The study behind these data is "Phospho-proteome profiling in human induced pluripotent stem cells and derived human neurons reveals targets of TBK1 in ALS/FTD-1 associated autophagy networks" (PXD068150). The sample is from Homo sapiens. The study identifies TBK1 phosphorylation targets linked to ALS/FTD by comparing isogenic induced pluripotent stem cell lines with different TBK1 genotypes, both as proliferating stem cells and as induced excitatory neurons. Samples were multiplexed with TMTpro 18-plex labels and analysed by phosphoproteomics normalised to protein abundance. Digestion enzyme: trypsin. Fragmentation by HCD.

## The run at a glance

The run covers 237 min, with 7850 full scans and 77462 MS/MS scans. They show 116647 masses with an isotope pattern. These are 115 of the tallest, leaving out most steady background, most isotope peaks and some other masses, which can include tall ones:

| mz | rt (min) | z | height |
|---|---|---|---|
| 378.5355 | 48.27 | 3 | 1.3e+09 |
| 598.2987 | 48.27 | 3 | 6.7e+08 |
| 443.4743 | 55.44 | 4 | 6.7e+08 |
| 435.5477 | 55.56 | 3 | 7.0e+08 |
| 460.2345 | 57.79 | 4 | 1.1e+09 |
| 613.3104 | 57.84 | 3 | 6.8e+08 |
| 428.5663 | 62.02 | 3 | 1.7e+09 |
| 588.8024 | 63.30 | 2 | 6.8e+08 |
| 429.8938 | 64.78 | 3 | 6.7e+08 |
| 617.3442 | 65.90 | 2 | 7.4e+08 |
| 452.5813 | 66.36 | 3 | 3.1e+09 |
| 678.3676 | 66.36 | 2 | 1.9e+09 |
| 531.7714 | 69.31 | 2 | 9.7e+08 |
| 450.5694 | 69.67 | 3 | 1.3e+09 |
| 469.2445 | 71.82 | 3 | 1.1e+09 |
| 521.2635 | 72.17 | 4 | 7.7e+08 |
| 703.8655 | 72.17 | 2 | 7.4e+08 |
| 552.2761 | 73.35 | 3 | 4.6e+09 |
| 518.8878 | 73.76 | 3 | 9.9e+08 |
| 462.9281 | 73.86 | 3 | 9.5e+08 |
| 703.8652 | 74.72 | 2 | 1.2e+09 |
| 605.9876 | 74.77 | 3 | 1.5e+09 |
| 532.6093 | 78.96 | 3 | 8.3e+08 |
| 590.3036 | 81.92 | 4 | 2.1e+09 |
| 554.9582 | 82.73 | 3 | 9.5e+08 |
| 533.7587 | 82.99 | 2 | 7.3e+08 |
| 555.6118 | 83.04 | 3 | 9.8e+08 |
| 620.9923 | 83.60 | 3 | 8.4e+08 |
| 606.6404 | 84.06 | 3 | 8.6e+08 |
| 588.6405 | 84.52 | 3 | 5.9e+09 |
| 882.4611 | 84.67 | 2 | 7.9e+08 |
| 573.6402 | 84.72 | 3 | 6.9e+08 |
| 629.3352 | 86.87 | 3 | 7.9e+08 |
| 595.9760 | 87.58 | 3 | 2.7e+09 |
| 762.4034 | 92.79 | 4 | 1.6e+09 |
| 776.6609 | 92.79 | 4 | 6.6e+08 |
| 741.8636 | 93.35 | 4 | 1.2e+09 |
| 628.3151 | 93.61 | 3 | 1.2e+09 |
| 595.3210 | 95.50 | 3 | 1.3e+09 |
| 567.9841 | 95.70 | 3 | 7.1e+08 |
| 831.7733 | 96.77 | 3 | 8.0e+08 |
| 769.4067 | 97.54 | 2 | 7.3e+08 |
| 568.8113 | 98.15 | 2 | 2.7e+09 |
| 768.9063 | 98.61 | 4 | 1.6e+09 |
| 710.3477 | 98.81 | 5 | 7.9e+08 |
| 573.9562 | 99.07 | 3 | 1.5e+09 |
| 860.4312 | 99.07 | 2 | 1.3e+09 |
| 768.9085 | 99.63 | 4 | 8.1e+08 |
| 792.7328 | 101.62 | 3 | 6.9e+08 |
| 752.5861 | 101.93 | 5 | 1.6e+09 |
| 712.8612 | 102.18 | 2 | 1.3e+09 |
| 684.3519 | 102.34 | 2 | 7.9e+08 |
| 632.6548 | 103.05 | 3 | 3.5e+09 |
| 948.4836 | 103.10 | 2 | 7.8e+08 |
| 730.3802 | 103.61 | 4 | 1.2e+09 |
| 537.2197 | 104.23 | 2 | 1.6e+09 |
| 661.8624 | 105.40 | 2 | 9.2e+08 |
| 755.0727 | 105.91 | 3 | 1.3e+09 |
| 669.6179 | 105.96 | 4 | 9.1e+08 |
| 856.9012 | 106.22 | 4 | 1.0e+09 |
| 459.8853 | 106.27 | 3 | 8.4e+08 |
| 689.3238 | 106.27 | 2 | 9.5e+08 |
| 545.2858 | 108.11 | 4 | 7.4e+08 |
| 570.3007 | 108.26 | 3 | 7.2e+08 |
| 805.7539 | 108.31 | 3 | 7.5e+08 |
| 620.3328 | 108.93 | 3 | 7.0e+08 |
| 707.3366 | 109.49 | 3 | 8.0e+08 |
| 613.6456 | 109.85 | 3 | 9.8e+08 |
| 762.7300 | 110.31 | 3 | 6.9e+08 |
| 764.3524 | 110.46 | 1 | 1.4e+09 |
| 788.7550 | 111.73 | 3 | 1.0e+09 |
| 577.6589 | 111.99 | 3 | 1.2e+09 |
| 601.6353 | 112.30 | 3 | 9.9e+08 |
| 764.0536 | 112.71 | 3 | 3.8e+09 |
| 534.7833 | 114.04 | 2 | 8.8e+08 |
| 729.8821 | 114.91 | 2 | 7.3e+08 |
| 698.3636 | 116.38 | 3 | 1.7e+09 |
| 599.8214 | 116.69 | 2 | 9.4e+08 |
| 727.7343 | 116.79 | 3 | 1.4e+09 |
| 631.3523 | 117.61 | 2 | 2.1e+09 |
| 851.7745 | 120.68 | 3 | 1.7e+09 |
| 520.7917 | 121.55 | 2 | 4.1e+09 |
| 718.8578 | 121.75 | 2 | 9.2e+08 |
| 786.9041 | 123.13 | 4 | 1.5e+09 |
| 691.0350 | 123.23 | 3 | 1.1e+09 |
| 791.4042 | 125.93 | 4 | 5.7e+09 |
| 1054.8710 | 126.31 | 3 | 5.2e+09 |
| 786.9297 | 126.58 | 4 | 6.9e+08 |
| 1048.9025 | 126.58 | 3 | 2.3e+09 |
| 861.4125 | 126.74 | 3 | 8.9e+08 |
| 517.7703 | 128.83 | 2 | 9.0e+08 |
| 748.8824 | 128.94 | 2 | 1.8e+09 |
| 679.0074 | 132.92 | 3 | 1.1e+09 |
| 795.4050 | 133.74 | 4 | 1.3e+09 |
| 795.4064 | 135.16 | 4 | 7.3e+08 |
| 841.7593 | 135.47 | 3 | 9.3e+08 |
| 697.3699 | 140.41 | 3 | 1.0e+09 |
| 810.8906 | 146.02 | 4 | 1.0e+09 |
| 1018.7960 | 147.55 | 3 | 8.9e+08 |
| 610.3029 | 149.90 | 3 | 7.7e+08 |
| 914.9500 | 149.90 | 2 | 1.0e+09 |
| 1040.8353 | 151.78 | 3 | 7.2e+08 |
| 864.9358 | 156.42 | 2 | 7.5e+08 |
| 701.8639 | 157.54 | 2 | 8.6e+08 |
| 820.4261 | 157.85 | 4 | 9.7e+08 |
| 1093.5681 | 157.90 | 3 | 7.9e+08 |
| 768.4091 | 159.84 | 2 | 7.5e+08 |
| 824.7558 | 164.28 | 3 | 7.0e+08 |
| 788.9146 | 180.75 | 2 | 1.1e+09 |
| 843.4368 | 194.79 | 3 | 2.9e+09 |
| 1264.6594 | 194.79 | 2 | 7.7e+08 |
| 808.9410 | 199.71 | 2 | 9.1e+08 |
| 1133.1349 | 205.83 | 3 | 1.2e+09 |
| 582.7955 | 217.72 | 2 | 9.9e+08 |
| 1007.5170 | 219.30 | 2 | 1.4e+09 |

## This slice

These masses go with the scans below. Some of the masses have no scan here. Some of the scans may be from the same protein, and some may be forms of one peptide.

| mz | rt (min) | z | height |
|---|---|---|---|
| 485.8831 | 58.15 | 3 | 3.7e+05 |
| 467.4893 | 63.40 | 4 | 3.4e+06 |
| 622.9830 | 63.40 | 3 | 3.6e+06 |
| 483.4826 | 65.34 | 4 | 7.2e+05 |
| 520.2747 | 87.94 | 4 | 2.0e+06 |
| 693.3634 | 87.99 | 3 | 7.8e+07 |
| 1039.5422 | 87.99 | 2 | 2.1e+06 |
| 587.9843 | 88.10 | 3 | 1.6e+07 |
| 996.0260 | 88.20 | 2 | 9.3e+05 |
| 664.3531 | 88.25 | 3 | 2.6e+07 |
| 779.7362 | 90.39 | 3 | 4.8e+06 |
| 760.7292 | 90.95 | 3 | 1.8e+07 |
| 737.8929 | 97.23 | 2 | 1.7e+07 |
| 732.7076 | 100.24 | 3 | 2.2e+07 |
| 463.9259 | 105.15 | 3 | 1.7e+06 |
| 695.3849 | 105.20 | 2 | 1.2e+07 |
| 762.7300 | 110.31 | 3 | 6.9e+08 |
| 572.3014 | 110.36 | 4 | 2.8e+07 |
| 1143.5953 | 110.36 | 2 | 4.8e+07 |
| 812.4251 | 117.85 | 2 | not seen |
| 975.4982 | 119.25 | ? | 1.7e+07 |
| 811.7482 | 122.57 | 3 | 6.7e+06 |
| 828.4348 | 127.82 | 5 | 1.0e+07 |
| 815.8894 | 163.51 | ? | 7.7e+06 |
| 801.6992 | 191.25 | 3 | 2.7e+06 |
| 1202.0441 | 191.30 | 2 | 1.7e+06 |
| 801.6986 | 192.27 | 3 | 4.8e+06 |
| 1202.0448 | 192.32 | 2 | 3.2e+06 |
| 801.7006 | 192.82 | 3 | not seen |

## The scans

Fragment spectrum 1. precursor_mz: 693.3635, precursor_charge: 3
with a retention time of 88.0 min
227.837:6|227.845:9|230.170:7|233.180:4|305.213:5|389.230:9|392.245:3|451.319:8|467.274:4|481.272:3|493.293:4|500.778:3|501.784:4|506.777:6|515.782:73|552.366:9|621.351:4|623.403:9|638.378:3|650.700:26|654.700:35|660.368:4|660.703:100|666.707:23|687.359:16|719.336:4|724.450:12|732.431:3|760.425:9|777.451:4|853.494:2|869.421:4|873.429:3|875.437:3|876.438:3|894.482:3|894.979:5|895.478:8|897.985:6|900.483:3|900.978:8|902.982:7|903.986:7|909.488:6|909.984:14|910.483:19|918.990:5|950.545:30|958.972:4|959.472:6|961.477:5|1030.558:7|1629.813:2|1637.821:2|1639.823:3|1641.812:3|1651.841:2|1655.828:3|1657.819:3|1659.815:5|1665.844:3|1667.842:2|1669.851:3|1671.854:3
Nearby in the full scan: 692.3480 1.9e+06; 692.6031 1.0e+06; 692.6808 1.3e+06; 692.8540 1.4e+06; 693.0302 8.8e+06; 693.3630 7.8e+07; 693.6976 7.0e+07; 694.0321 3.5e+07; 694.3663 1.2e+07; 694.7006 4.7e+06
Rank 1: [TMTpro]-STQRPSS[Phospho]PETATK[TMTpro], secure
From: Serine/arginine repetitive matrix protein 2 (SRRM2, Q9UQ35)
Annotated peaks: 305.213 is intact tag; 389.230 is b_4^2+; 392.245 is b_1; 451.319 is y_1; 481.272 is b_6^2+; 493.293 is b_2; 515.782 is b_7-H3PO4^2+; 552.366 is y_2; 621.351 is b_3; 623.403 is y_3; 660.703 is precursor-H3PO4^3+; 687.359 is precursor-H2O^3+; 719.336 is b_10-H2O^2+; 724.450 is y_4; 760.425 is b_4-NH3; 777.451 is b_4; 853.494 is y_5; 950.545 is y_6; 1030.558 is b_7-H3PO4

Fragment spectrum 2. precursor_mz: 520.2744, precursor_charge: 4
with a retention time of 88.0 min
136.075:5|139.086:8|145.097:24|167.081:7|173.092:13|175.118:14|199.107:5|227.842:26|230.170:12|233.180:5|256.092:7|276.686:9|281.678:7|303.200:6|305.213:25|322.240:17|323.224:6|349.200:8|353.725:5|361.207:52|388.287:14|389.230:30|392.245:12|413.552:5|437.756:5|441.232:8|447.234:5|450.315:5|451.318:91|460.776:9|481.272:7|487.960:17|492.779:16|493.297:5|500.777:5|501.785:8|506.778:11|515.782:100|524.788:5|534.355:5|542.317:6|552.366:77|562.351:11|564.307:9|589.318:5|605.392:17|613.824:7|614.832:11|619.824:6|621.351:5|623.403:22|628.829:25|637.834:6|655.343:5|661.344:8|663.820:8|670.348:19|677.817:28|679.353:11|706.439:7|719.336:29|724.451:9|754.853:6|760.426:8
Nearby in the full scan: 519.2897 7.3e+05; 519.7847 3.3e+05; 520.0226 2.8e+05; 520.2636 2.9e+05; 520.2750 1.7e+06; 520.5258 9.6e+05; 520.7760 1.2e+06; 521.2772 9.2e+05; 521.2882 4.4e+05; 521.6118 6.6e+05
The same neutral mass as scan 1, in a different charge state and at about the same time. The peaks in common include that scan's b_2, b_3, b_4^2+, b_6^2+, y_1, y_2, y_3 and y_4.
Rank 1: [TMTpro]-STQRPSS[Phospho]PETATK[TMTpro], probable
From: Serine/arginine repetitive matrix protein 2 (SRRM2, Q9UQ35)
Annotated peaks: 145.097 is int(TA-CO); 173.092 is int(TA); 276.686 is y_2^2+; 303.200 is y_3-H2O^2+; 305.213 is intact tag; 353.725 is y_4-H2O^2+; 389.230 is b_4^2+; 392.245 is b_1; 437.756 is b_5^2+; 451.318 is y_1; 481.272 is b_6^2+; 493.297 is b_2; 534.355 is y_2-H2O; 552.366 is y_2; 564.307 is b_8-H3PO4^2+; 605.392 is y_3-H2O; 621.351 is b_3; 623.403 is y_3; 628.829 is b_9-H3PO4^2+; 677.817 is b_9^2+; 679.353 is b_10-H3PO4^2+; 706.439 is y_4-H2O; 719.336 is b_10-H2O^2+; 724.451 is y_4; 754.853 is b_11-H2O^2+; 760.426 is b_4-NH3

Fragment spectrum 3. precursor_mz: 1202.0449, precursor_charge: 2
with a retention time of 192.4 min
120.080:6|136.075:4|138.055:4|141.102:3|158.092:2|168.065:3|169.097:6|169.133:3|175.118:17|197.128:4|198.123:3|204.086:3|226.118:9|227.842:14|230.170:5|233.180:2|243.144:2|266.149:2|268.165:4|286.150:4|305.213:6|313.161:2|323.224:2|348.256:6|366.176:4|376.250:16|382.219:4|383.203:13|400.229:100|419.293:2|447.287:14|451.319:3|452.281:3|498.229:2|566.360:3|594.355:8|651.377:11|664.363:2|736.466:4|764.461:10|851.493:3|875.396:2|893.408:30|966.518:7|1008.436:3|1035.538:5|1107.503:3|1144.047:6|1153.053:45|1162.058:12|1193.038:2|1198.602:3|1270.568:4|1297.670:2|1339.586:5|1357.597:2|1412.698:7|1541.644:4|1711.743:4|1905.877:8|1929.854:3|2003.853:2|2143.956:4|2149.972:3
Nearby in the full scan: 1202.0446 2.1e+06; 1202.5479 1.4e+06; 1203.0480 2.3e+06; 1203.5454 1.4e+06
Rank 1: [TMTpro]-AAFGISDS[Phospho]YVDGSSFDPQR, secure
From: Serine/arginine repetitive matrix protein 2 (SRRM2, Q9UQ35)
Annotated peaks: 120.080 is imm. F; 136.075 is imm. Y; 158.092 is y_1-NH3; 175.118 is y_1; 198.123 is int(PQ-CO); 226.118 is int(PQ); 286.150 is y_2-NH3; 305.213 is intact tag; 348.256 is a_1; 376.250 is b_1; 382.219 is y_3-H2O; 383.203 is y_3-NH3; 400.229 is y_3; 419.293 is a_2; 447.287 is b_2; 498.229 is y_4-NH3; 566.360 is a_3; 594.355 is b_3; 651.377 is b_4; 736.466 is a_5; 764.461 is b_5; 851.493 is b_6; 875.396 is y_8-H2O; 893.408 is y_8; 966.518 is b_7; 1008.436 is y_9; 1035.538 is b_8-H3PO4; 1107.503 is y_10; 1153.053 is precursor-H3PO4^2+; 1193.038 is precursor-H2O^2+; 1198.602 is b_9-H3PO4; 1270.568 is y_11; 1297.670 is b_10-H3PO4; 1339.586 is y_12-H3PO4; 1412.698 is b_11-H3PO4; 1541.644 is y_14-H3PO4; 1711.743 is y_16-H3PO4; 1905.877 is b_16-H3PO4; 1929.854 is y_18-H3PO4; 2003.853 is b_16

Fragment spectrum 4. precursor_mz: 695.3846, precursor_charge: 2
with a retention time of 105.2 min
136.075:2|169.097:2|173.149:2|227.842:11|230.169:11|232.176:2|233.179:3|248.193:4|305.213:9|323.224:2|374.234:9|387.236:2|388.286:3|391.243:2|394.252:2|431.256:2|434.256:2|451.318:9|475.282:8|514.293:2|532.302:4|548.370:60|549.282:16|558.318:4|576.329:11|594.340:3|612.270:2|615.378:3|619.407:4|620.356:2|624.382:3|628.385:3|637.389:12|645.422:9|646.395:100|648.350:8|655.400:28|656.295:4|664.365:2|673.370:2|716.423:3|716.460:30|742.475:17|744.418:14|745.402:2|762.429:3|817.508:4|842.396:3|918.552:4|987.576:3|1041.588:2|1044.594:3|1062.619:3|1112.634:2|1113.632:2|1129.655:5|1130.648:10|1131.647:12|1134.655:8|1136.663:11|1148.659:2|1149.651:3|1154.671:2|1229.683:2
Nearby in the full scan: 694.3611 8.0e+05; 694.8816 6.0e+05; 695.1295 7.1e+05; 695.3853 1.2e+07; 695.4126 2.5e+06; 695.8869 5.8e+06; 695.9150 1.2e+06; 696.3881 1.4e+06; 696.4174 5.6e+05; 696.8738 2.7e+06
Rank 1: [TMTpro]-S[Phospho]TTPAPK[TMTpro], secure
From: Serine/arginine repetitive matrix protein 2 (SRRM2, Q9UQ35)
Annotated peaks: 169.097 is int(PA); 305.213 is intact tag; 451.318 is y_1; 475.282 is b_2-H3PO4; 548.370 is y_2; 576.329 is b_3-H3PO4; 619.407 is y_3; 646.395 is precursor-H3PO4^2+; 656.295 is b_3-H2O; 716.460 is y_4; 744.418 is b_5-H3PO4; 817.508 is y_5; 842.396 is b_5; 918.552 is y_6

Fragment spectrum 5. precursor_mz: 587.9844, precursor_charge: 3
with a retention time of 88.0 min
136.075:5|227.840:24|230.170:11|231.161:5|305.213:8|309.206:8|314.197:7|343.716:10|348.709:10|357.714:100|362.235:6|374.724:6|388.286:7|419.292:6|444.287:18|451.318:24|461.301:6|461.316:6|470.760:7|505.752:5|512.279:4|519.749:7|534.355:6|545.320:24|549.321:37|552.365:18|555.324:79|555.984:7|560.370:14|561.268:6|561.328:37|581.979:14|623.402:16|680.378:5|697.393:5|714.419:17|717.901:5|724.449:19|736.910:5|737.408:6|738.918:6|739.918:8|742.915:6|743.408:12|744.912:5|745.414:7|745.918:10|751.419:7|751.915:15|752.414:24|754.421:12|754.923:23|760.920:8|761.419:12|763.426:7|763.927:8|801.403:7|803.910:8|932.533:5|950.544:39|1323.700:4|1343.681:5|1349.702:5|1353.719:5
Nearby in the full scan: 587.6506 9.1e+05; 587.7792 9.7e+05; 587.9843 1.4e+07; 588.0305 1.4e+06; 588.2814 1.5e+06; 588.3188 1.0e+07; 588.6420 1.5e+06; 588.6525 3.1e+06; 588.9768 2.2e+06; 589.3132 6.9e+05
Against scan 2, this peptide measures about 316.14 Da lighter. Recurring here: scan 2's y_1, y_2, y_3 and y_4. Shifted by that mass, divided by the ion's charge: that scan's b_4^2+ to 231.161 (b_1^2+ here), b_9^2+ to 519.749 (b_6^2+ here).
Rank 1: [TMTpro]-RPSS[Phospho]PETATK[TMTpro], favoured; or [TMTpro]-RPS[Phospho]SPETATK[TMTpro], outside chance
From: Serine/arginine repetitive matrix protein 2 (SRRM2, Q9UQ35)
Annotated peaks for the first candidate: 231.161 is b_1^2+; 305.213 is intact tag; 314.197 is b_3-H2O^2+; 357.714 is b_4-H3PO4^2+; 451.318 is y_1; 461.316 is b_1; 470.760 is b_6-H3PO4^2+; 519.749 is b_6^2+; 534.355 is y_2-H2O; 552.365 is y_2; 555.324 is precursor-H3PO4^3+; 561.268 is b_7-H2O^2+; 581.979 is precursor-H2O^3+; 623.402 is y_3; 714.419 is b_4-H3PO4; 724.449 is y_4; 932.533 is y_6-H2O; 950.544 is y_6

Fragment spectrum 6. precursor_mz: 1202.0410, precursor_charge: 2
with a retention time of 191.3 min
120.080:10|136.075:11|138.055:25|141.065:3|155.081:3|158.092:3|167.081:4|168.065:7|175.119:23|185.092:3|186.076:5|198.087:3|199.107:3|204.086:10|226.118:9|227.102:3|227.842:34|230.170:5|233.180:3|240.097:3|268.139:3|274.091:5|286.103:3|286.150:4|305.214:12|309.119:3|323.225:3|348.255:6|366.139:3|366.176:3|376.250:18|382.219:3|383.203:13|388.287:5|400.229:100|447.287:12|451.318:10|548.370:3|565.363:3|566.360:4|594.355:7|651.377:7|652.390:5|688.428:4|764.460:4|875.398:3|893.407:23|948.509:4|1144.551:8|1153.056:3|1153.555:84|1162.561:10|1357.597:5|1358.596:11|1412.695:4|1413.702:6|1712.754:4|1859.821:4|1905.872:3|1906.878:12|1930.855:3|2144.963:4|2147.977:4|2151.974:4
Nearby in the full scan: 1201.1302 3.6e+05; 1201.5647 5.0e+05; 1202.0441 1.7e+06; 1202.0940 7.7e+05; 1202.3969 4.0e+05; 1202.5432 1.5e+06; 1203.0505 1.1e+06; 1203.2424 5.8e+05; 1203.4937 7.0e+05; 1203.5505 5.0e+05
Same precursor as scan 3. A modification may sit on another residue here, which would move the fragments between the two sites. Recurring here: that scan's b_1, b_2, b_3, b_4, b_5, y_1, y_3 and y_8.
Rank 1: [TMTpro]-AAFGIS[Phospho]DSYVDGSSFDPQR, secure
From: Serine/arginine repetitive matrix protein 2 (SRRM2, Q9UQ35)
Annotated peaks: 120.080 is imm. F; 136.075 is imm. Y; 158.092 is y_1-NH3; 175.119 is y_1; 226.118 is int(PQ); 286.150 is y_2-NH3; 305.214 is intact tag; 348.255 is a_1; 376.250 is b_1; 382.219 is y_3-H2O; 383.203 is y_3-NH3; 400.229 is y_3; 447.287 is b_2; 566.360 is a_3; 594.355 is b_3; 651.377 is b_4; 764.460 is b_5; 875.398 is y_8-H2O; 893.407 is y_8; 948.509 is b_7-H3PO4; 1153.056 is precursor-H3PO4^2+; 1357.597 is y_12; 1412.695 is b_11-H3PO4; 1905.872 is b_16-H3PO4

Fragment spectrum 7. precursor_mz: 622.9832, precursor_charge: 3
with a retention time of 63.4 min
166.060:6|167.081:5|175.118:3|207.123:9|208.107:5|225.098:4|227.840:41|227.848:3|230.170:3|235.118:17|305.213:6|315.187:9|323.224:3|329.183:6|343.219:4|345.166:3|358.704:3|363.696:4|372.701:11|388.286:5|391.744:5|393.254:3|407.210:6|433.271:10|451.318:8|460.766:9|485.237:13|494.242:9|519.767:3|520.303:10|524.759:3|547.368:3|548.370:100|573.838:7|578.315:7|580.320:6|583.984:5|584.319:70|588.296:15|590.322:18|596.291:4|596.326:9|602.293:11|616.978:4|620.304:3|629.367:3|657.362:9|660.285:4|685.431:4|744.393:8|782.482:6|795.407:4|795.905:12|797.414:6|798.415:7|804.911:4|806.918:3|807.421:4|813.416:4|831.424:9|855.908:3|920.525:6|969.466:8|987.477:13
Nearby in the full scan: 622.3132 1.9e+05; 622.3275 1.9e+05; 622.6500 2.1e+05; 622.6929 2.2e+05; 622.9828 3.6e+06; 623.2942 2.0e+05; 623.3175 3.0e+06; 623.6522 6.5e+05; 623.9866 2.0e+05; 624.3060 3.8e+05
Rank 1: [TMTpro]-QSHSSSS[Phospho]PHPK[TMTpro], favoured; or [TMTpro]-QSHSS[Phospho]SSPHPK[TMTpro], outside chance; or [TMTpro]-QSHSSS[Phospho]SPHPK[TMTpro], outside chance
From: Serine/arginine repetitive matrix protein 2 (SRRM2, Q9UQ35)
Annotated peaks for the first candidate: 207.123 is int(PH-CO); 225.098 is int(SH); 235.118 is int(PH); 305.213 is intact tag; 329.183 is b_3^2+; 343.219 is y_3^2+; 363.696 is b_4-H2O^2+; 372.701 is b_4^2+; 391.744 is y_4^2+; 407.210 is b_5-H2O^2+; 433.271 is b_1; 451.318 is y_1; 494.242 is b_7-H3PO4^2+; 520.303 is b_2; 548.370 is y_2; 590.322 is precursor-H3PO4^3+; 616.978 is precursor-H2O^3+; 629.367 is a_3; 657.362 is b_3; 660.285 is b_9^2+; 685.431 is y_3; 744.393 is b_4; 782.482 is y_4; 813.416 is b_5-H2O; 831.424 is b_5; 987.477 is b_7-H3PO4

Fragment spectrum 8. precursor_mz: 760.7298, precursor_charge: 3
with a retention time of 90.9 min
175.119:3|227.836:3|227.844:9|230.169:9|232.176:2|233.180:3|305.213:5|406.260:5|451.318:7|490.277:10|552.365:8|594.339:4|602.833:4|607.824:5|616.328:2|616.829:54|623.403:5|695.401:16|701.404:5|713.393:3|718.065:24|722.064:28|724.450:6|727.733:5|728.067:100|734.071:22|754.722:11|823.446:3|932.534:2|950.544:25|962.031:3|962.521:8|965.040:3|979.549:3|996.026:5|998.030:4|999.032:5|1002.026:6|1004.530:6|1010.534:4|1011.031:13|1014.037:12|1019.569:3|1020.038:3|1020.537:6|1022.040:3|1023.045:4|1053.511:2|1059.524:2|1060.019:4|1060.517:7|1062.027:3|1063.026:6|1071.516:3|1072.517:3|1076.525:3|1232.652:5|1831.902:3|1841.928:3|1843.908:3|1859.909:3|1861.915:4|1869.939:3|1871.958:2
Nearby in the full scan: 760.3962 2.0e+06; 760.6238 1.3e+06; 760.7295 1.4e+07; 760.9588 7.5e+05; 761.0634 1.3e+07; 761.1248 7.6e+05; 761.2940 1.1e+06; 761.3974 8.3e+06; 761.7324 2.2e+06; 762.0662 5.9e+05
Against scan 1, this peptide measures about 202.10 Da heavier. Shared peaks include scan 1's y_1, y_2, y_3, y_4 and y_6. Moved by the same mass, divided by the ion's charge: scan 1's b_1 to 594.339 (b_3 here), b_3 to 823.446 (b_5 here), b_4 to 979.549 (b_6 here), b_4^2+ to 490.277 (b_6^2+ here).
Rank 1: [TMTpro]-TTSTQRPSS[Phospho]PETATK[TMTpro], probable
From: Serine/arginine repetitive matrix protein 2 (SRRM2, Q9UQ35)
Annotated peaks: 305.213 is intact tag; 406.260 is b_1; 451.318 is y_1; 490.277 is b_6^2+; 552.365 is y_2; 594.339 is b_3; 616.829 is b_9-H3PO4^2+; 623.403 is y_3; 724.450 is y_4; 728.067 is precursor-H3PO4^3+; 754.722 is precursor-H2O^3+; 823.446 is b_5; 932.534 is y_6-H2O; 950.544 is y_6; 962.521 is b_6-NH3; 979.549 is b_6; 1019.569 is y_7-H3PO4; 1232.652 is b_9-H3PO4

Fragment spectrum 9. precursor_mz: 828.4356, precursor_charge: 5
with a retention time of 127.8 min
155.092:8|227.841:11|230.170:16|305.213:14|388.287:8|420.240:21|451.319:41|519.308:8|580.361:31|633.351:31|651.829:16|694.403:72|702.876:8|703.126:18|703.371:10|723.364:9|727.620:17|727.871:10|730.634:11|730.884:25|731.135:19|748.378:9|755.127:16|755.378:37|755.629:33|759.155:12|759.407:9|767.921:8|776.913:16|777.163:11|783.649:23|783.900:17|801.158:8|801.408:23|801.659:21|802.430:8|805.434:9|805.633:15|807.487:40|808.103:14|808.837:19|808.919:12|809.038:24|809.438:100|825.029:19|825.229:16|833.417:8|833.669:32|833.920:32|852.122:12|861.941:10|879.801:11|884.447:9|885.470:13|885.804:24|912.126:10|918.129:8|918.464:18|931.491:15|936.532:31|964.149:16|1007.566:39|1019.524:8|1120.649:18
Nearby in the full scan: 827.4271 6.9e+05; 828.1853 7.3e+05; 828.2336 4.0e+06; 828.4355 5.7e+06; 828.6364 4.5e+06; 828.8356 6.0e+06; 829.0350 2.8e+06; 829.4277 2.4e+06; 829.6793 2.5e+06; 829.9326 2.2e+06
Rank 1: [TMTpro]-DVNPGGK[TMTpro]EET[Phospho]PGQRPAVTETHQLAELNEK[TMTpro] via the M+1 peak, probable
From: Serine/arginine repetitive matrix protein 2 (SRRM2, Q9UQ35)
Annotated peaks: 305.213 is intact tag; 420.240 is b_1; 451.319 is y_1; 519.308 is b_2; 580.361 is y_2; 633.351 is b_3; 694.403 is y_3; 759.407 is b_9-NH3^2+; 767.921 is b_9^2+; 807.487 is y_4; 808.103 is y_19^3+; 809.438 is b_10-H3PO4^2+; 884.447 is b_19^3+; 918.129 is b_20^3+; 918.464 is b_20^3+ M+1; 936.532 is y_5; 1007.566 is y_6; 1120.649 is y_7

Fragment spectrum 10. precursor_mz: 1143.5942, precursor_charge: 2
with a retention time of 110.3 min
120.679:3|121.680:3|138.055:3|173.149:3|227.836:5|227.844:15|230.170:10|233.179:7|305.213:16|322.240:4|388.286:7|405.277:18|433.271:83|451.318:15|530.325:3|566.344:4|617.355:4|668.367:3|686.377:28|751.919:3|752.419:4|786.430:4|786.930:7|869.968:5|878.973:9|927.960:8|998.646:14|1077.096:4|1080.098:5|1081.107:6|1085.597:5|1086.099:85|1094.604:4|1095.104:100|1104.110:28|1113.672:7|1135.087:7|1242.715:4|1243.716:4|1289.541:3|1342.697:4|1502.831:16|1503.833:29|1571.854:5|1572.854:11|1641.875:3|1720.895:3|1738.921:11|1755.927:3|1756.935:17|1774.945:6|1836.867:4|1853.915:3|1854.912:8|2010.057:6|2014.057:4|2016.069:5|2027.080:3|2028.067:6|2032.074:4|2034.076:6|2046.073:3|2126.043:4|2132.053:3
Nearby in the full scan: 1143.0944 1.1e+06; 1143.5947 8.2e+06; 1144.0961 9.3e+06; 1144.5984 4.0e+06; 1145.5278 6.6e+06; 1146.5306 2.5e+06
Rank 1: [TMTpro]-QPSS[Phospho]PYEDK[TMTpro]DK[TMTpro], secure
From: Serine/arginine repetitive matrix protein 2 (SRRM2, Q9UQ35)
Annotated peaks: 305.213 is intact tag; 405.277 is a_1; 433.271 is b_1; 451.318 is y_1; 530.325 is b_2; 566.344 is y_2; 617.355 is b_3; 686.377 is b_4-H3PO4; 751.919 is y_7^2+; 752.419 is y_7^2+ M+1; 786.430 is y_8-H3PO4^2+; 786.930 is y_8-H3PO4^2+ M+1; 998.646 is y_3; 1094.604 is precursor-H3PO4^2+; 1113.672 is y_4; 1135.087 is precursor-NH3^2+; 1242.715 is y_5; 1243.716 is y_5 M+1; 1502.831 is y_7; 1503.833 is y_7 M+1; 1571.854 is y_8-H3PO4; 1755.927 is y_10-H3PO4; 1853.915 is y_10

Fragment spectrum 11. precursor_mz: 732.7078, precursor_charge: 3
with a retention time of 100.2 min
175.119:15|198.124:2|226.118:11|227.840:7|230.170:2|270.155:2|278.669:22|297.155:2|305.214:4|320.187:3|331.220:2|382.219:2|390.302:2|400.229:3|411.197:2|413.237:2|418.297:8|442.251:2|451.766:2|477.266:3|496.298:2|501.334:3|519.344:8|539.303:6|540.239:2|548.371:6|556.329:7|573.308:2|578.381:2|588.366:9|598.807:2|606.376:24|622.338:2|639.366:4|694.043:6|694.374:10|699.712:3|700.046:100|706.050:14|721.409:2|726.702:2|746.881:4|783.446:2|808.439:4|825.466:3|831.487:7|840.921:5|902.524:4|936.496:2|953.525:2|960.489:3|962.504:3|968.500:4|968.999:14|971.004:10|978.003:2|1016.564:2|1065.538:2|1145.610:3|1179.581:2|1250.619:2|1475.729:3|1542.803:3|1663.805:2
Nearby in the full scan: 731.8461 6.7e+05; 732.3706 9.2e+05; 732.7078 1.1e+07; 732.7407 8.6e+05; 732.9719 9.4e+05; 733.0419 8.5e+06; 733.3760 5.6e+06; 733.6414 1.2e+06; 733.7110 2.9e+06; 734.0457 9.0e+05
Rank 1: [TMTpro]-ITSPQANEQSVT[Phospho]PQRR, secure
From: Serine/arginine repetitive matrix protein 2 (SRRM2, Q9UQ35)
Annotated peaks: 175.119 is y_1; 198.124 is int(PQ-CO); 226.118 is int(PQ); 270.155 is y_4-NH3^2+; 278.669 is y_4^2+; 297.155 is int(PQA); 305.214 is intact tag; 320.187 is y_5-H3PO4^2+; 331.220 is y_2; 382.219 is int(PQR); 390.302 is a_1; 411.197 is int(PQAN); 413.237 is y_7-H3PO4^2+; 418.297 is b_1; 442.251 is y_3-NH3; 477.266 is y_8-H3PO4^2+; 501.334 is b_2-H2O; 519.344 is b_2; 539.303 is y_4-NH3; 540.239 is int(PQANE); 556.329 is y_4; 578.381 is a_3; 588.366 is b_3-H2O; 598.807 is y_10-H3PO4^2+; 606.376 is b_3; 639.366 is y_5-H3PO4; 700.046 is precursor-H3PO4^3+; 726.702 is precursor-H2O^3+; 746.881 is y_13-H3PO4^2+; 825.466 is y_7-H3PO4; 831.487 is b_5; 840.921 is y_15-H3PO4^2+; 902.524 is b_6; 953.525 is y_8-H3PO4; 962.504 is b_15-H3PO4^2+; 1016.564 is b_7; 1145.610 is b_8; 1542.803 is b_12-H3PO4

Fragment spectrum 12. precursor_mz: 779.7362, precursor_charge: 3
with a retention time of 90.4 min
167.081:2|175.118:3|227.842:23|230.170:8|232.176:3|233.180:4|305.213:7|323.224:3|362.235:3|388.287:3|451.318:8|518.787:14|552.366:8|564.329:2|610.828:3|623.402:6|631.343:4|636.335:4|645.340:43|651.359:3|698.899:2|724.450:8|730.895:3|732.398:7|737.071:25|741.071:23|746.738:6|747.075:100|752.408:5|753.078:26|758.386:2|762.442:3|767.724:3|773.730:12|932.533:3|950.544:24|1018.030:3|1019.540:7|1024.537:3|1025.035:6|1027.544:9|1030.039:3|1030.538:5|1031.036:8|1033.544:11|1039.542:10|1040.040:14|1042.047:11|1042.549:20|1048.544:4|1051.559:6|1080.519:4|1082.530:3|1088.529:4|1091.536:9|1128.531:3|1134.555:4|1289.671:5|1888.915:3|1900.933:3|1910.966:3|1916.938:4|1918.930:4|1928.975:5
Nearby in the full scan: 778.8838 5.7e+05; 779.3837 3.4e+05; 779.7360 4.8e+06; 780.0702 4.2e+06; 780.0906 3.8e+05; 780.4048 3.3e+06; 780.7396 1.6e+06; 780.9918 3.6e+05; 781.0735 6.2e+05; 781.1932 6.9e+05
Compared with scan 8, this peptide measures about 57.02 Da heavier. Shared peaks include that scan's y_1, y_2, y_3, y_4 and y_6. Moved by the same mass, divided by the ion's charge: that scan's b_3 to 651.359 (b_4 here), b_6^2+ to 518.787 (b_7^2+ here).
Rank 1: [TMTpro]-GTTSTQRPSS[Phospho]PETATK[TMTpro], secure
From: Serine/arginine repetitive matrix protein 2 (SRRM2, Q9UQ35)
Annotated peaks: 305.213 is intact tag; 362.235 is b_1; 451.318 is y_1; 518.787 is b_7^2+; 552.366 is y_2; 564.329 is b_3; 610.828 is b_9^2+; 623.402 is y_3; 645.340 is b_10-H3PO4^2+; 651.359 is b_4; 724.450 is y_4; 747.075 is precursor-H3PO4^3+; 752.408 is b_5; 758.386 is b_12-H3PO4^2+; 773.730 is precursor-H2O^3+; 932.533 is y_6-H2O; 950.544 is y_6; 1019.540 is b_7-NH3; 1289.671 is b_10-H3PO4

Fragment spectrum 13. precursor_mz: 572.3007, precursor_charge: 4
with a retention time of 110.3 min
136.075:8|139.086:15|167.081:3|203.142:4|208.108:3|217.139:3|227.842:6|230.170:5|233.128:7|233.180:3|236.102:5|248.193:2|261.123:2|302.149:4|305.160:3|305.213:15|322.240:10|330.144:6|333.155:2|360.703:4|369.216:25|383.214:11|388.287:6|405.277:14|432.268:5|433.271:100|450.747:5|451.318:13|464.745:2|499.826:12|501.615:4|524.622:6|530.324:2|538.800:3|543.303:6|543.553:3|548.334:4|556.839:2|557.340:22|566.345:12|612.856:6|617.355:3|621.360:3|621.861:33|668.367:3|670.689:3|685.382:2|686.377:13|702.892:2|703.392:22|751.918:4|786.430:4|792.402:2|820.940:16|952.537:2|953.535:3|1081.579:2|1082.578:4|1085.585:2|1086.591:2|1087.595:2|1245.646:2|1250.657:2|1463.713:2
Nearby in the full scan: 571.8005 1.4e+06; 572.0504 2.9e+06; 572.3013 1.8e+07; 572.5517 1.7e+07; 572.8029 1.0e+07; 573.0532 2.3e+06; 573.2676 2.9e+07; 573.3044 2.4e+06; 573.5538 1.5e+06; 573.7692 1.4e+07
The same neutral mass as scan 10, in a different charge state and at about the same time. Shared peaks include scan 10's b_1, b_2, b_3, y_1, y_2 and y_7^2+.
Rank 1: [TMTpro]-QPSS[Phospho]PYEDK[TMTpro]DK[TMTpro], secure
From: Serine/arginine repetitive matrix protein 2 (SRRM2, Q9UQ35)
Annotated peaks: 136.075 is imm. Y; 233.128 is int(PY-CO); 261.123 is int(PY); 305.213 is intact tag; 405.277 is a_1; 433.271 is b_1; 451.318 is y_1; 499.826 is y_3^2+; 501.615 is y_7^3+; 530.324 is b_2; 548.334 is y_2-H2O; 557.340 is y_4^2+; 566.345 is y_2; 612.856 is y_5-H2O^2+; 617.355 is b_3; 621.861 is y_5^2+; 686.377 is b_4-H3PO4; 703.392 is y_6^2+; 751.918 is y_7^2+; 786.430 is y_8-H3PO4^2+; 792.402 is int(EDK[TMTpro]D)

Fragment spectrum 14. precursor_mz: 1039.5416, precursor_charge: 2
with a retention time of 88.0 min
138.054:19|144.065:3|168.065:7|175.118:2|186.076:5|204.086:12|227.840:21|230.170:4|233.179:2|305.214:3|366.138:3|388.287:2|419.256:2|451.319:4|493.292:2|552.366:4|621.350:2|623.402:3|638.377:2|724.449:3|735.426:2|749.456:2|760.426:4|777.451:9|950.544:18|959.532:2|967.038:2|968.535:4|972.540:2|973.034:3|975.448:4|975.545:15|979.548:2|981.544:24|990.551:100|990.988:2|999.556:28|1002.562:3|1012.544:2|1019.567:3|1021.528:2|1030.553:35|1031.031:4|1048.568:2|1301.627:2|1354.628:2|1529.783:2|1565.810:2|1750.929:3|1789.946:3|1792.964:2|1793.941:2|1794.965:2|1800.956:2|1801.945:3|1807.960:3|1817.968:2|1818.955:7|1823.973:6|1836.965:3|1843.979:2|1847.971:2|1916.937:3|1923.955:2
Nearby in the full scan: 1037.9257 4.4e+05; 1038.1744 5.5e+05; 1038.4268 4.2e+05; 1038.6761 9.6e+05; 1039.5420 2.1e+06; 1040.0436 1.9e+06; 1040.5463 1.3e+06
Same neutral mass as scan 1, in a different charge state and at about the same time. The peaks in common include scan 1's b_2, b_3, b_4, y_1, y_2, y_3, y_4 and y_6.
Rank 1: [TMTpro]-STQRPSS[Phospho]PETATK[TMTpro], probable
From: Serine/arginine repetitive matrix protein 2 (SRRM2, Q9UQ35)
Annotated peaks: 305.214 is intact tag; 451.319 is y_1; 493.292 is b_2; 552.366 is y_2; 621.350 is b_3; 623.402 is y_3; 724.449 is y_4; 749.456 is a_4; 760.426 is b_4-NH3; 777.451 is b_4; 950.544 is y_6; 990.551 is precursor-H3PO4^2+; 1019.567 is y_7-H3PO4; 1031.031 is precursor-NH3^2+; 1301.627 is y_9; 1354.628 is b_9; 1529.783 is b_12-H3PO4

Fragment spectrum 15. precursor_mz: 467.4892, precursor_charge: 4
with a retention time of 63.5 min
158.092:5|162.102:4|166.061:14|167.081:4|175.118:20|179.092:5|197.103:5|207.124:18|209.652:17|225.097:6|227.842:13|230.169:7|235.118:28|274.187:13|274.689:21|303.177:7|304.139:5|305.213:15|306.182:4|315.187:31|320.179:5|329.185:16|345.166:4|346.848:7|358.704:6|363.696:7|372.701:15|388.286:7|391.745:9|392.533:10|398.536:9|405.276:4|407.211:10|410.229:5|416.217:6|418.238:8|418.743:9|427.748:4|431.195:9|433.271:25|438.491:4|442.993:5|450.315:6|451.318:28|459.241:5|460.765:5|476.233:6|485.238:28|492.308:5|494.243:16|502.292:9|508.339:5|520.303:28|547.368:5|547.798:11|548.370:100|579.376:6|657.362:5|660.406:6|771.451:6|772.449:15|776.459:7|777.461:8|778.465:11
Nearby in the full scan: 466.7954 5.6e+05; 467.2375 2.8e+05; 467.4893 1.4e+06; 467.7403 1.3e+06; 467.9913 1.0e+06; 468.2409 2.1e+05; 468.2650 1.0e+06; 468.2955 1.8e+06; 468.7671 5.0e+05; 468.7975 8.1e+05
Rank 1: [TMTpro]-QSHSSSS[Phospho]PHPK[TMTpro], uncertain; or [TMTpro]-QSHS[Phospho]SSSPHPK[TMTpro], outside chance; or [TMTpro]-QSHSS[Phospho]SSPHPK[TMTpro], outside chance; or [TMTpro]-QSHSSS[Phospho]SPHPK[TMTpro], outside chance
From: Serine/arginine repetitive matrix protein 2 (SRRM2, Q9UQ35)
Annotated peaks for the first candidate: 197.103 is int(SH-CO); 207.124 is int(PH-CO); 225.097 is int(SH); 235.118 is int(PH); 274.689 is y_2^2+; 305.213 is intact tag; 320.179 is b_3-H2O^2+; 329.185 is b_3^2+; 363.696 is b_4-H2O^2+; 372.701 is b_4^2+; 391.745 is y_4^2+; 405.276 is a_1; 407.211 is b_5-H2O^2+; 416.217 is b_5^2+; 433.271 is b_1; 442.993 is precursor-H3PO4^4+; 451.318 is y_1; 492.308 is a_2; 494.243 is b_7-H3PO4^2+; 502.292 is b_2-H2O; 520.303 is b_2; 548.370 is y_2; 657.362 is b_3

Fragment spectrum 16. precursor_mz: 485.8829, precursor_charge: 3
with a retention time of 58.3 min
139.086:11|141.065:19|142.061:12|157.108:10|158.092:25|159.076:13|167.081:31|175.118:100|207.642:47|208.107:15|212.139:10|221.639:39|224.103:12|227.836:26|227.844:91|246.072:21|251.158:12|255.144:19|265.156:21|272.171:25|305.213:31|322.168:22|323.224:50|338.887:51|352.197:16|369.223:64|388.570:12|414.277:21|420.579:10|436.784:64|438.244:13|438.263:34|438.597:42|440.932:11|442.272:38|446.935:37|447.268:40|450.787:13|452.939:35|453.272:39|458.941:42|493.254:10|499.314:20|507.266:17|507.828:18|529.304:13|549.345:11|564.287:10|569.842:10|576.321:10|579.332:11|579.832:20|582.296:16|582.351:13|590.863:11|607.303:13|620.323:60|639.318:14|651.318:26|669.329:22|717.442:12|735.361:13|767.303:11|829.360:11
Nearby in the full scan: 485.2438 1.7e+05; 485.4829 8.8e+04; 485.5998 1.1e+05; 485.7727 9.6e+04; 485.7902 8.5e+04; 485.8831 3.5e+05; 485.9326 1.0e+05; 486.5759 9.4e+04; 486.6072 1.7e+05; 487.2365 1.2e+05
Rank 1: [TMTpro]-HSC[Carbamidomethyl]SGSS[Phospho]PPR, probable
From: Serine/arginine repetitive matrix protein 2 (SRRM2, Q9UQ35)
Annotated peaks: 157.108 is y_1-H2O; 158.092 is y_1-NH3; 175.118 is y_1; 221.639 is b_1^2+; 255.144 is y_2-NH3; 265.156 is b_2^2+; 272.171 is y_2; 305.213 is intact tag; 352.197 is y_3-NH3; 369.223 is y_3; 414.277 is a_1; 438.244 is y_4-H3PO4; 442.272 is b_1; 529.304 is b_2; 582.296 is y_6-H3PO4; 669.329 is y_7-H3PO4; 767.303 is y_7; 829.360 is y_8-H3PO4

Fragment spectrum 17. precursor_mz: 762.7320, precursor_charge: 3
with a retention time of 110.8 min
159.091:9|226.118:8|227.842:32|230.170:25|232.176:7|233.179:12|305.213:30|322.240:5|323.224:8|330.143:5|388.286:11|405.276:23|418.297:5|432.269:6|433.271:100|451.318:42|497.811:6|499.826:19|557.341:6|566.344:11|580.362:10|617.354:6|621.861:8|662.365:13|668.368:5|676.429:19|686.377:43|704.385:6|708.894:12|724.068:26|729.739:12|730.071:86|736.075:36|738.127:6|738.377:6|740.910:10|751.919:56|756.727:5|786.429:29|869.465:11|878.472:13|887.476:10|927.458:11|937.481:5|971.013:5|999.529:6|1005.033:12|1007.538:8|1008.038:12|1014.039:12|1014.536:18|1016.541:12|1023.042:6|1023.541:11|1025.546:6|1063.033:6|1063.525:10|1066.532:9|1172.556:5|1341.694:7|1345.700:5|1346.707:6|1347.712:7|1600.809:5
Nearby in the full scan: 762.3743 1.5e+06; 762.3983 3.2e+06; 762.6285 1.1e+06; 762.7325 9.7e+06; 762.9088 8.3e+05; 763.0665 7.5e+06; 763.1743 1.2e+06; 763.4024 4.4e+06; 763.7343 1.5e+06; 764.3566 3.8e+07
The same neutral mass as scan 10, at another charge. Shared peaks include scan 10's b_1, b_3, y_1, y_2 and y_7^2+.
Rank 1: [TMTpro]-QPSS[Phospho]PYEDK[TMTpro]DK[TMTpro], secure
From: Serine/arginine repetitive matrix protein 2 (SRRM2, Q9UQ35)
Annotated peaks: 305.213 is intact tag; 405.276 is a_1; 433.271 is b_1; 451.318 is y_1; 499.826 is y_3^2+; 557.341 is y_4^2+; 566.344 is y_2; 617.354 is b_3; 621.861 is y_5^2+; 686.377 is b_4-H3PO4; 730.071 is precursor-H3PO4^3+; 751.919 is y_7^2+; 756.727 is precursor-H2O^3+; 786.429 is y_8-H3PO4^2+; 878.472 is y_10-H3PO4^2+; 927.458 is y_10^2+

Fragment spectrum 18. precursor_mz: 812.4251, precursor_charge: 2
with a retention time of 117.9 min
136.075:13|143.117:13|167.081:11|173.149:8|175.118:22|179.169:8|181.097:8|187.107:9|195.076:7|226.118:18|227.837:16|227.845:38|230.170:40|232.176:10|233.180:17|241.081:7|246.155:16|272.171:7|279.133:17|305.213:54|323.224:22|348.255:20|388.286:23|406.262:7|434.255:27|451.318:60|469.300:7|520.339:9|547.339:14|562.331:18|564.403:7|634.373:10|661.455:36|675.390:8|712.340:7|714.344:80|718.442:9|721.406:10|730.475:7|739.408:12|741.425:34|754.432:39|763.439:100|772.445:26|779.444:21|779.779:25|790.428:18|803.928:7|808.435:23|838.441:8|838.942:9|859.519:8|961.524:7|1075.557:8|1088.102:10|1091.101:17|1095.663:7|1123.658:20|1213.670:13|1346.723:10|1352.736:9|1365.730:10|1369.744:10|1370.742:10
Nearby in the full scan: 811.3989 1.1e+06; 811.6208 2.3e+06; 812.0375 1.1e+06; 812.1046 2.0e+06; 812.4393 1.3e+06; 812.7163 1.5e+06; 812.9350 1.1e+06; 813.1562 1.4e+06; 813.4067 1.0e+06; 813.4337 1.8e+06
Rank 1: [TMTpro]-EISSSPTS[Phospho]K[TMTpro], probable; or [TMTpro]-EISSSPT[Phospho]SK[TMTpro], outside chance
From: Serine/arginine repetitive matrix protein 2 (SRRM2, Q9UQ35)
Annotated peaks for the first candidate: 305.213 is intact tag; 406.262 is a_1; 434.255 is b_1; 451.318 is y_1; 520.339 is y_2-H3PO4; 547.339 is b_2; 634.373 is b_3; 718.442 is y_4-H3PO4; 721.406 is b_4; 763.439 is precursor-H3PO4^2+; 790.428 is b_5-H2O; 808.435 is b_5; 1075.557 is b_8-H3PO4

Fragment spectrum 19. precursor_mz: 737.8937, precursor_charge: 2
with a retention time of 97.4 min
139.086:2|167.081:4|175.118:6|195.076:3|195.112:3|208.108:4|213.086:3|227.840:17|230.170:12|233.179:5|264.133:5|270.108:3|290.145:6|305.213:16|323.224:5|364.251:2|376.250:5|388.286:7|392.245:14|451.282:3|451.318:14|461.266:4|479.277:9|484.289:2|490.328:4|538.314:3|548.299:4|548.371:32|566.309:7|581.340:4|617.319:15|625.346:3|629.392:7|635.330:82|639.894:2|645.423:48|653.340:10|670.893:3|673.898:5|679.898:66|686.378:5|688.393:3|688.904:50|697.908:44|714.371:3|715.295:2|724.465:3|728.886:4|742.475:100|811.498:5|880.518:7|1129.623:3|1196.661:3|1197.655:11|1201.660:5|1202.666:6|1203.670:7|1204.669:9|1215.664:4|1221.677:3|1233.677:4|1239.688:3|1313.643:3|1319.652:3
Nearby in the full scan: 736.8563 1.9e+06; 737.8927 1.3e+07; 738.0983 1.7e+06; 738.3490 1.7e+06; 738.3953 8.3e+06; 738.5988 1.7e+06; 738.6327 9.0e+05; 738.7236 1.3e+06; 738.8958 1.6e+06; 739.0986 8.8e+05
Rank 1: [TMTpro]-SSSS[Phospho]PPPK[TMTpro], secure
From: Serine/arginine repetitive matrix protein 2 (SRRM2, Q9UQ35)
Annotated peaks: 195.112 is int(PP); 305.213 is intact tag; 364.251 is a_1; 392.245 is b_1; 451.282 is a_2; 451.318 is y_1; 461.266 is b_2-H2O; 479.277 is b_2; 538.314 is a_3; 548.299 is b_3-H2O; 548.371 is y_2; 566.309 is b_3; 635.330 is b_4-H3PO4; 645.423 is y_3; 688.904 is precursor-H3PO4^2+; 715.295 is b_4-H2O; 724.465 is y_4-H2O; 728.886 is precursor-H2O^2+; 742.475 is y_4; 811.498 is y_5-H3PO4

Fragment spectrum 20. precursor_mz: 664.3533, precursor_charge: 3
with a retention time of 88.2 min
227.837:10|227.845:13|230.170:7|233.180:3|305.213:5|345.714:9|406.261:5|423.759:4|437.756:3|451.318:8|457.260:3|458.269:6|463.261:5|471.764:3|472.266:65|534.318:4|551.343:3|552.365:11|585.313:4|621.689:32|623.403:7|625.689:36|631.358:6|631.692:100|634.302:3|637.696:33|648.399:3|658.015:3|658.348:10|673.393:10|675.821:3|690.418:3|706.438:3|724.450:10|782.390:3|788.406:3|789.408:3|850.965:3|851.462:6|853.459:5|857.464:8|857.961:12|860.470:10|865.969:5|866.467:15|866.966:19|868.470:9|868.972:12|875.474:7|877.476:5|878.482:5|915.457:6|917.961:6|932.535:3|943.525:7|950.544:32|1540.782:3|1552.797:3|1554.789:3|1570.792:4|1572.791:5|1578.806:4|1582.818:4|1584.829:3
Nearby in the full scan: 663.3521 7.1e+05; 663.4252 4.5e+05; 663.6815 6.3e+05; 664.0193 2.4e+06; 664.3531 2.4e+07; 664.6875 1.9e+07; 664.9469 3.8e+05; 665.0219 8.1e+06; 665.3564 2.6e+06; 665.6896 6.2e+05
Compared with scan 2, this peptide measures about 87.03 Da lighter. Shared peaks include that scan's y_1, y_2, y_3 and y_4. Moved by the same mass, divided by the ion's charge: that scan's b_2 to 406.261 (b_1 here), b_3 to 534.318 (b_2 here), b_4^2+ to 345.714 (b_3^2+ here), b_6^2+ to 437.756 (b_5^2+ here), b_9^2+ to 634.302 (b_8^2+ here).
Rank 1: [TMTpro]-TQRPSS[Phospho]PETATK[TMTpro], secure
From: Serine/arginine repetitive matrix protein 2 (SRRM2, Q9UQ35)
Annotated peaks: 305.213 is intact tag; 345.714 is b_3^2+; 406.261 is b_1; 437.756 is b_5^2+; 451.318 is y_1; 472.266 is b_6-H3PO4^2+; 534.318 is b_2; 552.365 is y_2; 585.313 is b_8-H3PO4^2+; 623.403 is y_3; 631.692 is precursor-H3PO4^3+; 634.302 is b_8^2+; 658.348 is precursor-H2O^3+; 673.393 is b_3-NH3; 675.821 is b_9-H2O^2+; 690.418 is b_3; 706.438 is y_4-H2O; 724.450 is y_4; 932.535 is y_6-H2O; 943.525 is b_6-H3PO4; 950.544 is y_6

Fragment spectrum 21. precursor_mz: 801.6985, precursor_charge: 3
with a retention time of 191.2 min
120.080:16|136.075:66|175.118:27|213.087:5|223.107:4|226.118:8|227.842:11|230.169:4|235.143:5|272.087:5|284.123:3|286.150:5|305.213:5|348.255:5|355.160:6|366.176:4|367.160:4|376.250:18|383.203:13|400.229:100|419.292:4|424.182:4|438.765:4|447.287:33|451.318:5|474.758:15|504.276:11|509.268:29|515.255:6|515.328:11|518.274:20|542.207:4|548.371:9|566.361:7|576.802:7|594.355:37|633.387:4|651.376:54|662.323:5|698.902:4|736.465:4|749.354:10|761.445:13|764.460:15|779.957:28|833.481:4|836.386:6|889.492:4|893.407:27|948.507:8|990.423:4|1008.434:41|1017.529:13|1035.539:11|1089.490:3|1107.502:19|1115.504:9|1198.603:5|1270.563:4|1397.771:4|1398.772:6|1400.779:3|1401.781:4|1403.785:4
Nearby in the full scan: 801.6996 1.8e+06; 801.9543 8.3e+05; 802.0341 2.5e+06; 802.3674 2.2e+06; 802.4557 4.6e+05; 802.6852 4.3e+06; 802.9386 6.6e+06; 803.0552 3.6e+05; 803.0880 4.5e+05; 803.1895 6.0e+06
The same neutral mass as scan 3, in a different charge state. A modification may sit on another residue here, which would move the fragments between the two sites. Shared peaks include scan 3's b_4, b_5, y_1, y_3, y_8, y_9, y_10 and y_11.
Rank 1: [TMTpro]-AAFGIS[Phospho]DSYVDGSSFDPQR, secure
From: Serine/arginine repetitive matrix protein 2 (SRRM2, Q9UQ35)
Annotated peaks: 120.080 is imm. F; 136.075 is imm. Y; 175.118 is y_1; 213.087 is int(DP); 226.118 is int(PQ); 286.150 is y_2-NH3; 305.213 is intact tag; 348.255 is a_1; 366.176 is y_6-H2O^2+; 376.250 is b_1; 383.203 is y_3-NH3; 400.229 is y_3; 419.292 is a_2; 447.287 is b_2; 515.255 is y_4; 566.361 is a_3; 594.355 is b_3; 651.376 is b_4; 662.323 is y_5; 736.465 is a_5; 749.354 is y_6; 764.460 is b_5; 833.481 is b_6-H3PO4; 836.386 is y_7; 893.407 is y_8; 948.507 is b_7-H3PO4; 990.423 is y_9-H2O; 1008.434 is y_9; 1035.539 is b_8-H3PO4; 1089.490 is y_10-H2O; 1107.502 is y_10; 1115.504 is b_8-H2O; 1198.603 is b_9-H3PO4; 1270.563 is y_11

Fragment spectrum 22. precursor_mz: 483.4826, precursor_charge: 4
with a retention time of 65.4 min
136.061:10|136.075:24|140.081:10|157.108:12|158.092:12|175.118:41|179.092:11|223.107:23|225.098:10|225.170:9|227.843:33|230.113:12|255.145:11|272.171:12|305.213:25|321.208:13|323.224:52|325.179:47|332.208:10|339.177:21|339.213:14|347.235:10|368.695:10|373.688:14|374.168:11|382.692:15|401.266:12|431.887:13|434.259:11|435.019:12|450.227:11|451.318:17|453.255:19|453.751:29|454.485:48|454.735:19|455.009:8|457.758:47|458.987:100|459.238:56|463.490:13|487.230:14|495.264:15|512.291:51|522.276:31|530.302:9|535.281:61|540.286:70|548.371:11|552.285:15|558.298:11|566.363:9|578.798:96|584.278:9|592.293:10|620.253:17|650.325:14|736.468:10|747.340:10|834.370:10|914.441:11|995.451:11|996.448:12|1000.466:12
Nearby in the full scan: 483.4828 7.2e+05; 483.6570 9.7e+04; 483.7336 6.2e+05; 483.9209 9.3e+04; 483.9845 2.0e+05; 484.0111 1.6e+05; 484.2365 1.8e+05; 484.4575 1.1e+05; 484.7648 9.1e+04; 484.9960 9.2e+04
Rank 1: [TMTpro]-ES[Phospho]SSSRS[Phospho]PTPK[TMTpro], outside chance; or [TMTpro]-ESS[Phospho]SSRS[Phospho]PTPK[TMTpro], outside chance; or [TMTpro]-ESSS[Phospho]SRS[Phospho]PTPK[TMTpro], outside chance; or [TMTpro]-ES[Phospho]SSSRSPT[Phospho]PK[TMTpro], outside chance
From: Serine/arginine repetitive matrix protein 2 (SRRM2, Q9UQ35), if the peptide is right
Annotated peaks for the first candidate: 305.213 is intact tag; 434.259 is b_1; 451.318 is y_1; 458.987 is precursor-H3PO4^4+; 459.238 is precursor-H3PO4^4+ M+1; 535.281 is y_6^2+; 548.371 is y_2; 578.798 is y_7^2+

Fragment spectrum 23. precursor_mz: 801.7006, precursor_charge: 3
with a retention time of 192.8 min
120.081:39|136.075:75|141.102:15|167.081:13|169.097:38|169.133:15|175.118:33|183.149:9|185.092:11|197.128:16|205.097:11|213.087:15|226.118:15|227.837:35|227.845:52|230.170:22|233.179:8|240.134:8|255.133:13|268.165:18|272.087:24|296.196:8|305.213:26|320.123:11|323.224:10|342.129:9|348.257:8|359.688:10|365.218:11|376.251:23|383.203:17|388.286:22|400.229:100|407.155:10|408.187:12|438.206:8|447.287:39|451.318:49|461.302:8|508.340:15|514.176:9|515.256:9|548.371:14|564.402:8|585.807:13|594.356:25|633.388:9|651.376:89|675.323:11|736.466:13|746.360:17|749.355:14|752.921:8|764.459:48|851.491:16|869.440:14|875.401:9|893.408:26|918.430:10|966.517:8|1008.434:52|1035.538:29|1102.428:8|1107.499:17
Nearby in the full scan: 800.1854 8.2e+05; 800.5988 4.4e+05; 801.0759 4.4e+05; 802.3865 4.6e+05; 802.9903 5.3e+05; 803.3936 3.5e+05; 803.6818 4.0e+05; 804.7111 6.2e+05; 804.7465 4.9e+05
Same neutral mass as scan 3, at another charge and at about the same time. Shared peaks include scan 3's b_5, b_6, b_7, y_1, y_3, y_8, y_9 and y_10.
Rank 1: [TMTpro]-AAFGISDS[Phospho]YVDGSSFDPQR, probable; or [TMTpro]-AAFGISDSY[Phospho]VDGSSFDPQR, outside chance
From: Serine/arginine repetitive matrix protein 2 (SRRM2, Q9UQ35)
Annotated peaks for the first candidate: 120.081 is imm. F; 136.075 is imm. Y; 175.118 is y_1; 185.092 is int(DP-CO); 205.097 is int(FG); 213.087 is int(DP); 226.118 is int(PQ); 305.213 is intact tag; 348.257 is a_1; 376.251 is b_1; 383.203 is y_3-NH3; 400.229 is y_3; 438.206 is y_8-H2O^2+; 447.287 is b_2; 515.256 is y_4; 594.356 is b_3; 651.376 is b_4; 736.466 is a_5; 749.355 is y_6; 764.459 is b_5; 851.491 is b_6; 875.401 is y_8-H2O; 893.408 is y_8; 966.517 is b_7; 1008.434 is y_9; 1035.538 is b_8-H3PO4; 1107.499 is y_10

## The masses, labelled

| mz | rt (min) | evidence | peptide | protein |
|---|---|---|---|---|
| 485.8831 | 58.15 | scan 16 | [TMTpro]-HSC[Carbamidomethyl]SGSS[Phospho]PPR | SRRM2 |
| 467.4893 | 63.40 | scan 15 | [TMTpro]-QSHSSSS[Phospho]PHPK[TMTpro] (site uncertain) | SRRM2 |
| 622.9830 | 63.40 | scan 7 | [TMTpro]-QSHSSSS[Phospho]PHPK[TMTpro] (site uncertain) | SRRM2 |
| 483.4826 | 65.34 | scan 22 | [TMTpro]-ES[Phospho]SSSRS[Phospho]PTPK[TMTpro] (only a guess) | SRRM2, if the peptide is right |
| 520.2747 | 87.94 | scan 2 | [TMTpro]-STQRPSS[Phospho]PETATK[TMTpro] | SRRM2 |
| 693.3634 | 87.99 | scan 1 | [TMTpro]-STQRPSS[Phospho]PETATK[TMTpro] | SRRM2 |
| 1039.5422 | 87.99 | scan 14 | [TMTpro]-STQRPSS[Phospho]PETATK[TMTpro] | SRRM2 |
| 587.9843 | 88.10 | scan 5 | [TMTpro]-RPSS[Phospho]PETATK[TMTpro] (site uncertain) | SRRM2 |
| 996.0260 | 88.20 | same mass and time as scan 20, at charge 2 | [TMTpro]-TQRPSS[Phospho]PETATK[TMTpro] | SRRM2 |
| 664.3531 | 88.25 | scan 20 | [TMTpro]-TQRPSS[Phospho]PETATK[TMTpro] | SRRM2 |
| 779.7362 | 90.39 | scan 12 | [TMTpro]-GTTSTQRPSS[Phospho]PETATK[TMTpro] | SRRM2 |
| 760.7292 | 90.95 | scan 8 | [TMTpro]-TTSTQRPSS[Phospho]PETATK[TMTpro] | SRRM2 |
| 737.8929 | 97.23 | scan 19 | [TMTpro]-SSSS[Phospho]PPPK[TMTpro] | SRRM2 |
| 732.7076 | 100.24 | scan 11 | [TMTpro]-ITSPQANEQSVT[Phospho]PQRR | SRRM2 |
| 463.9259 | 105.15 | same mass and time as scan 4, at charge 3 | [TMTpro]-S[Phospho]TTPAPK[TMTpro] | SRRM2 |
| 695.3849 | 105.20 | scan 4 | [TMTpro]-S[Phospho]TTPAPK[TMTpro] | SRRM2 |
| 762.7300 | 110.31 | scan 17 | [TMTpro]-QPSS[Phospho]PYEDK[TMTpro]DK[TMTpro] | SRRM2 |
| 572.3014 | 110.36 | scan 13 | [TMTpro]-QPSS[Phospho]PYEDK[TMTpro]DK[TMTpro] | SRRM2 |
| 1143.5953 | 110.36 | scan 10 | [TMTpro]-QPSS[Phospho]PYEDK[TMTpro]DK[TMTpro] | SRRM2 |
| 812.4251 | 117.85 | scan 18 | [TMTpro]-EISSSPTS[Phospho]K[TMTpro] (site uncertain) | SRRM2 |
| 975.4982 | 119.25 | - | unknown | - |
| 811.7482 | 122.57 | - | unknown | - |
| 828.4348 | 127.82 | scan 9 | [TMTpro]-DVNPGGK[TMTpro]EET[Phospho]PGQRPAVTETHQLAELNEK[TMTpro] via the M+1 peak | SRRM2 |
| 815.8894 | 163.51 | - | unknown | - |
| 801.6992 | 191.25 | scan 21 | [TMTpro]-AAFGIS[Phospho]DSYVDGSSFDPQR | SRRM2 |
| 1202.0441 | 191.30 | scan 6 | [TMTpro]-AAFGIS[Phospho]DSYVDGSSFDPQR | SRRM2 |
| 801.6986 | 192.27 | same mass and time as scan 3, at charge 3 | [TMTpro]-AAFGISDS[Phospho]YVDGSSFDPQR | SRRM2 |
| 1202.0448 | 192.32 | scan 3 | [TMTpro]-AAFGISDS[Phospho]YVDGSSFDPQR | SRRM2 |
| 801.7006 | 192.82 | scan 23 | [TMTpro]-AAFGISDS[Phospho]YVDGSSFDPQR (site uncertain) | SRRM2 |

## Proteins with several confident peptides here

- Scans 1, 2, 3, 4, 5, 6, 7, 8, 9, 10, 11, 12, 13, 14, 15, 16, 17, 18, 19, 20, 21 and 23: 14 peptides of Serine/arginine repetitive matrix protein 2 (SRRM2, Q9UQ35). These scans cover residues 102-130, 137-155, 250-256, 314-340, 452-460, 817-824, 833-843, 855-870 and 889-898 of its 2752 residues. Scan 22 may belong here too.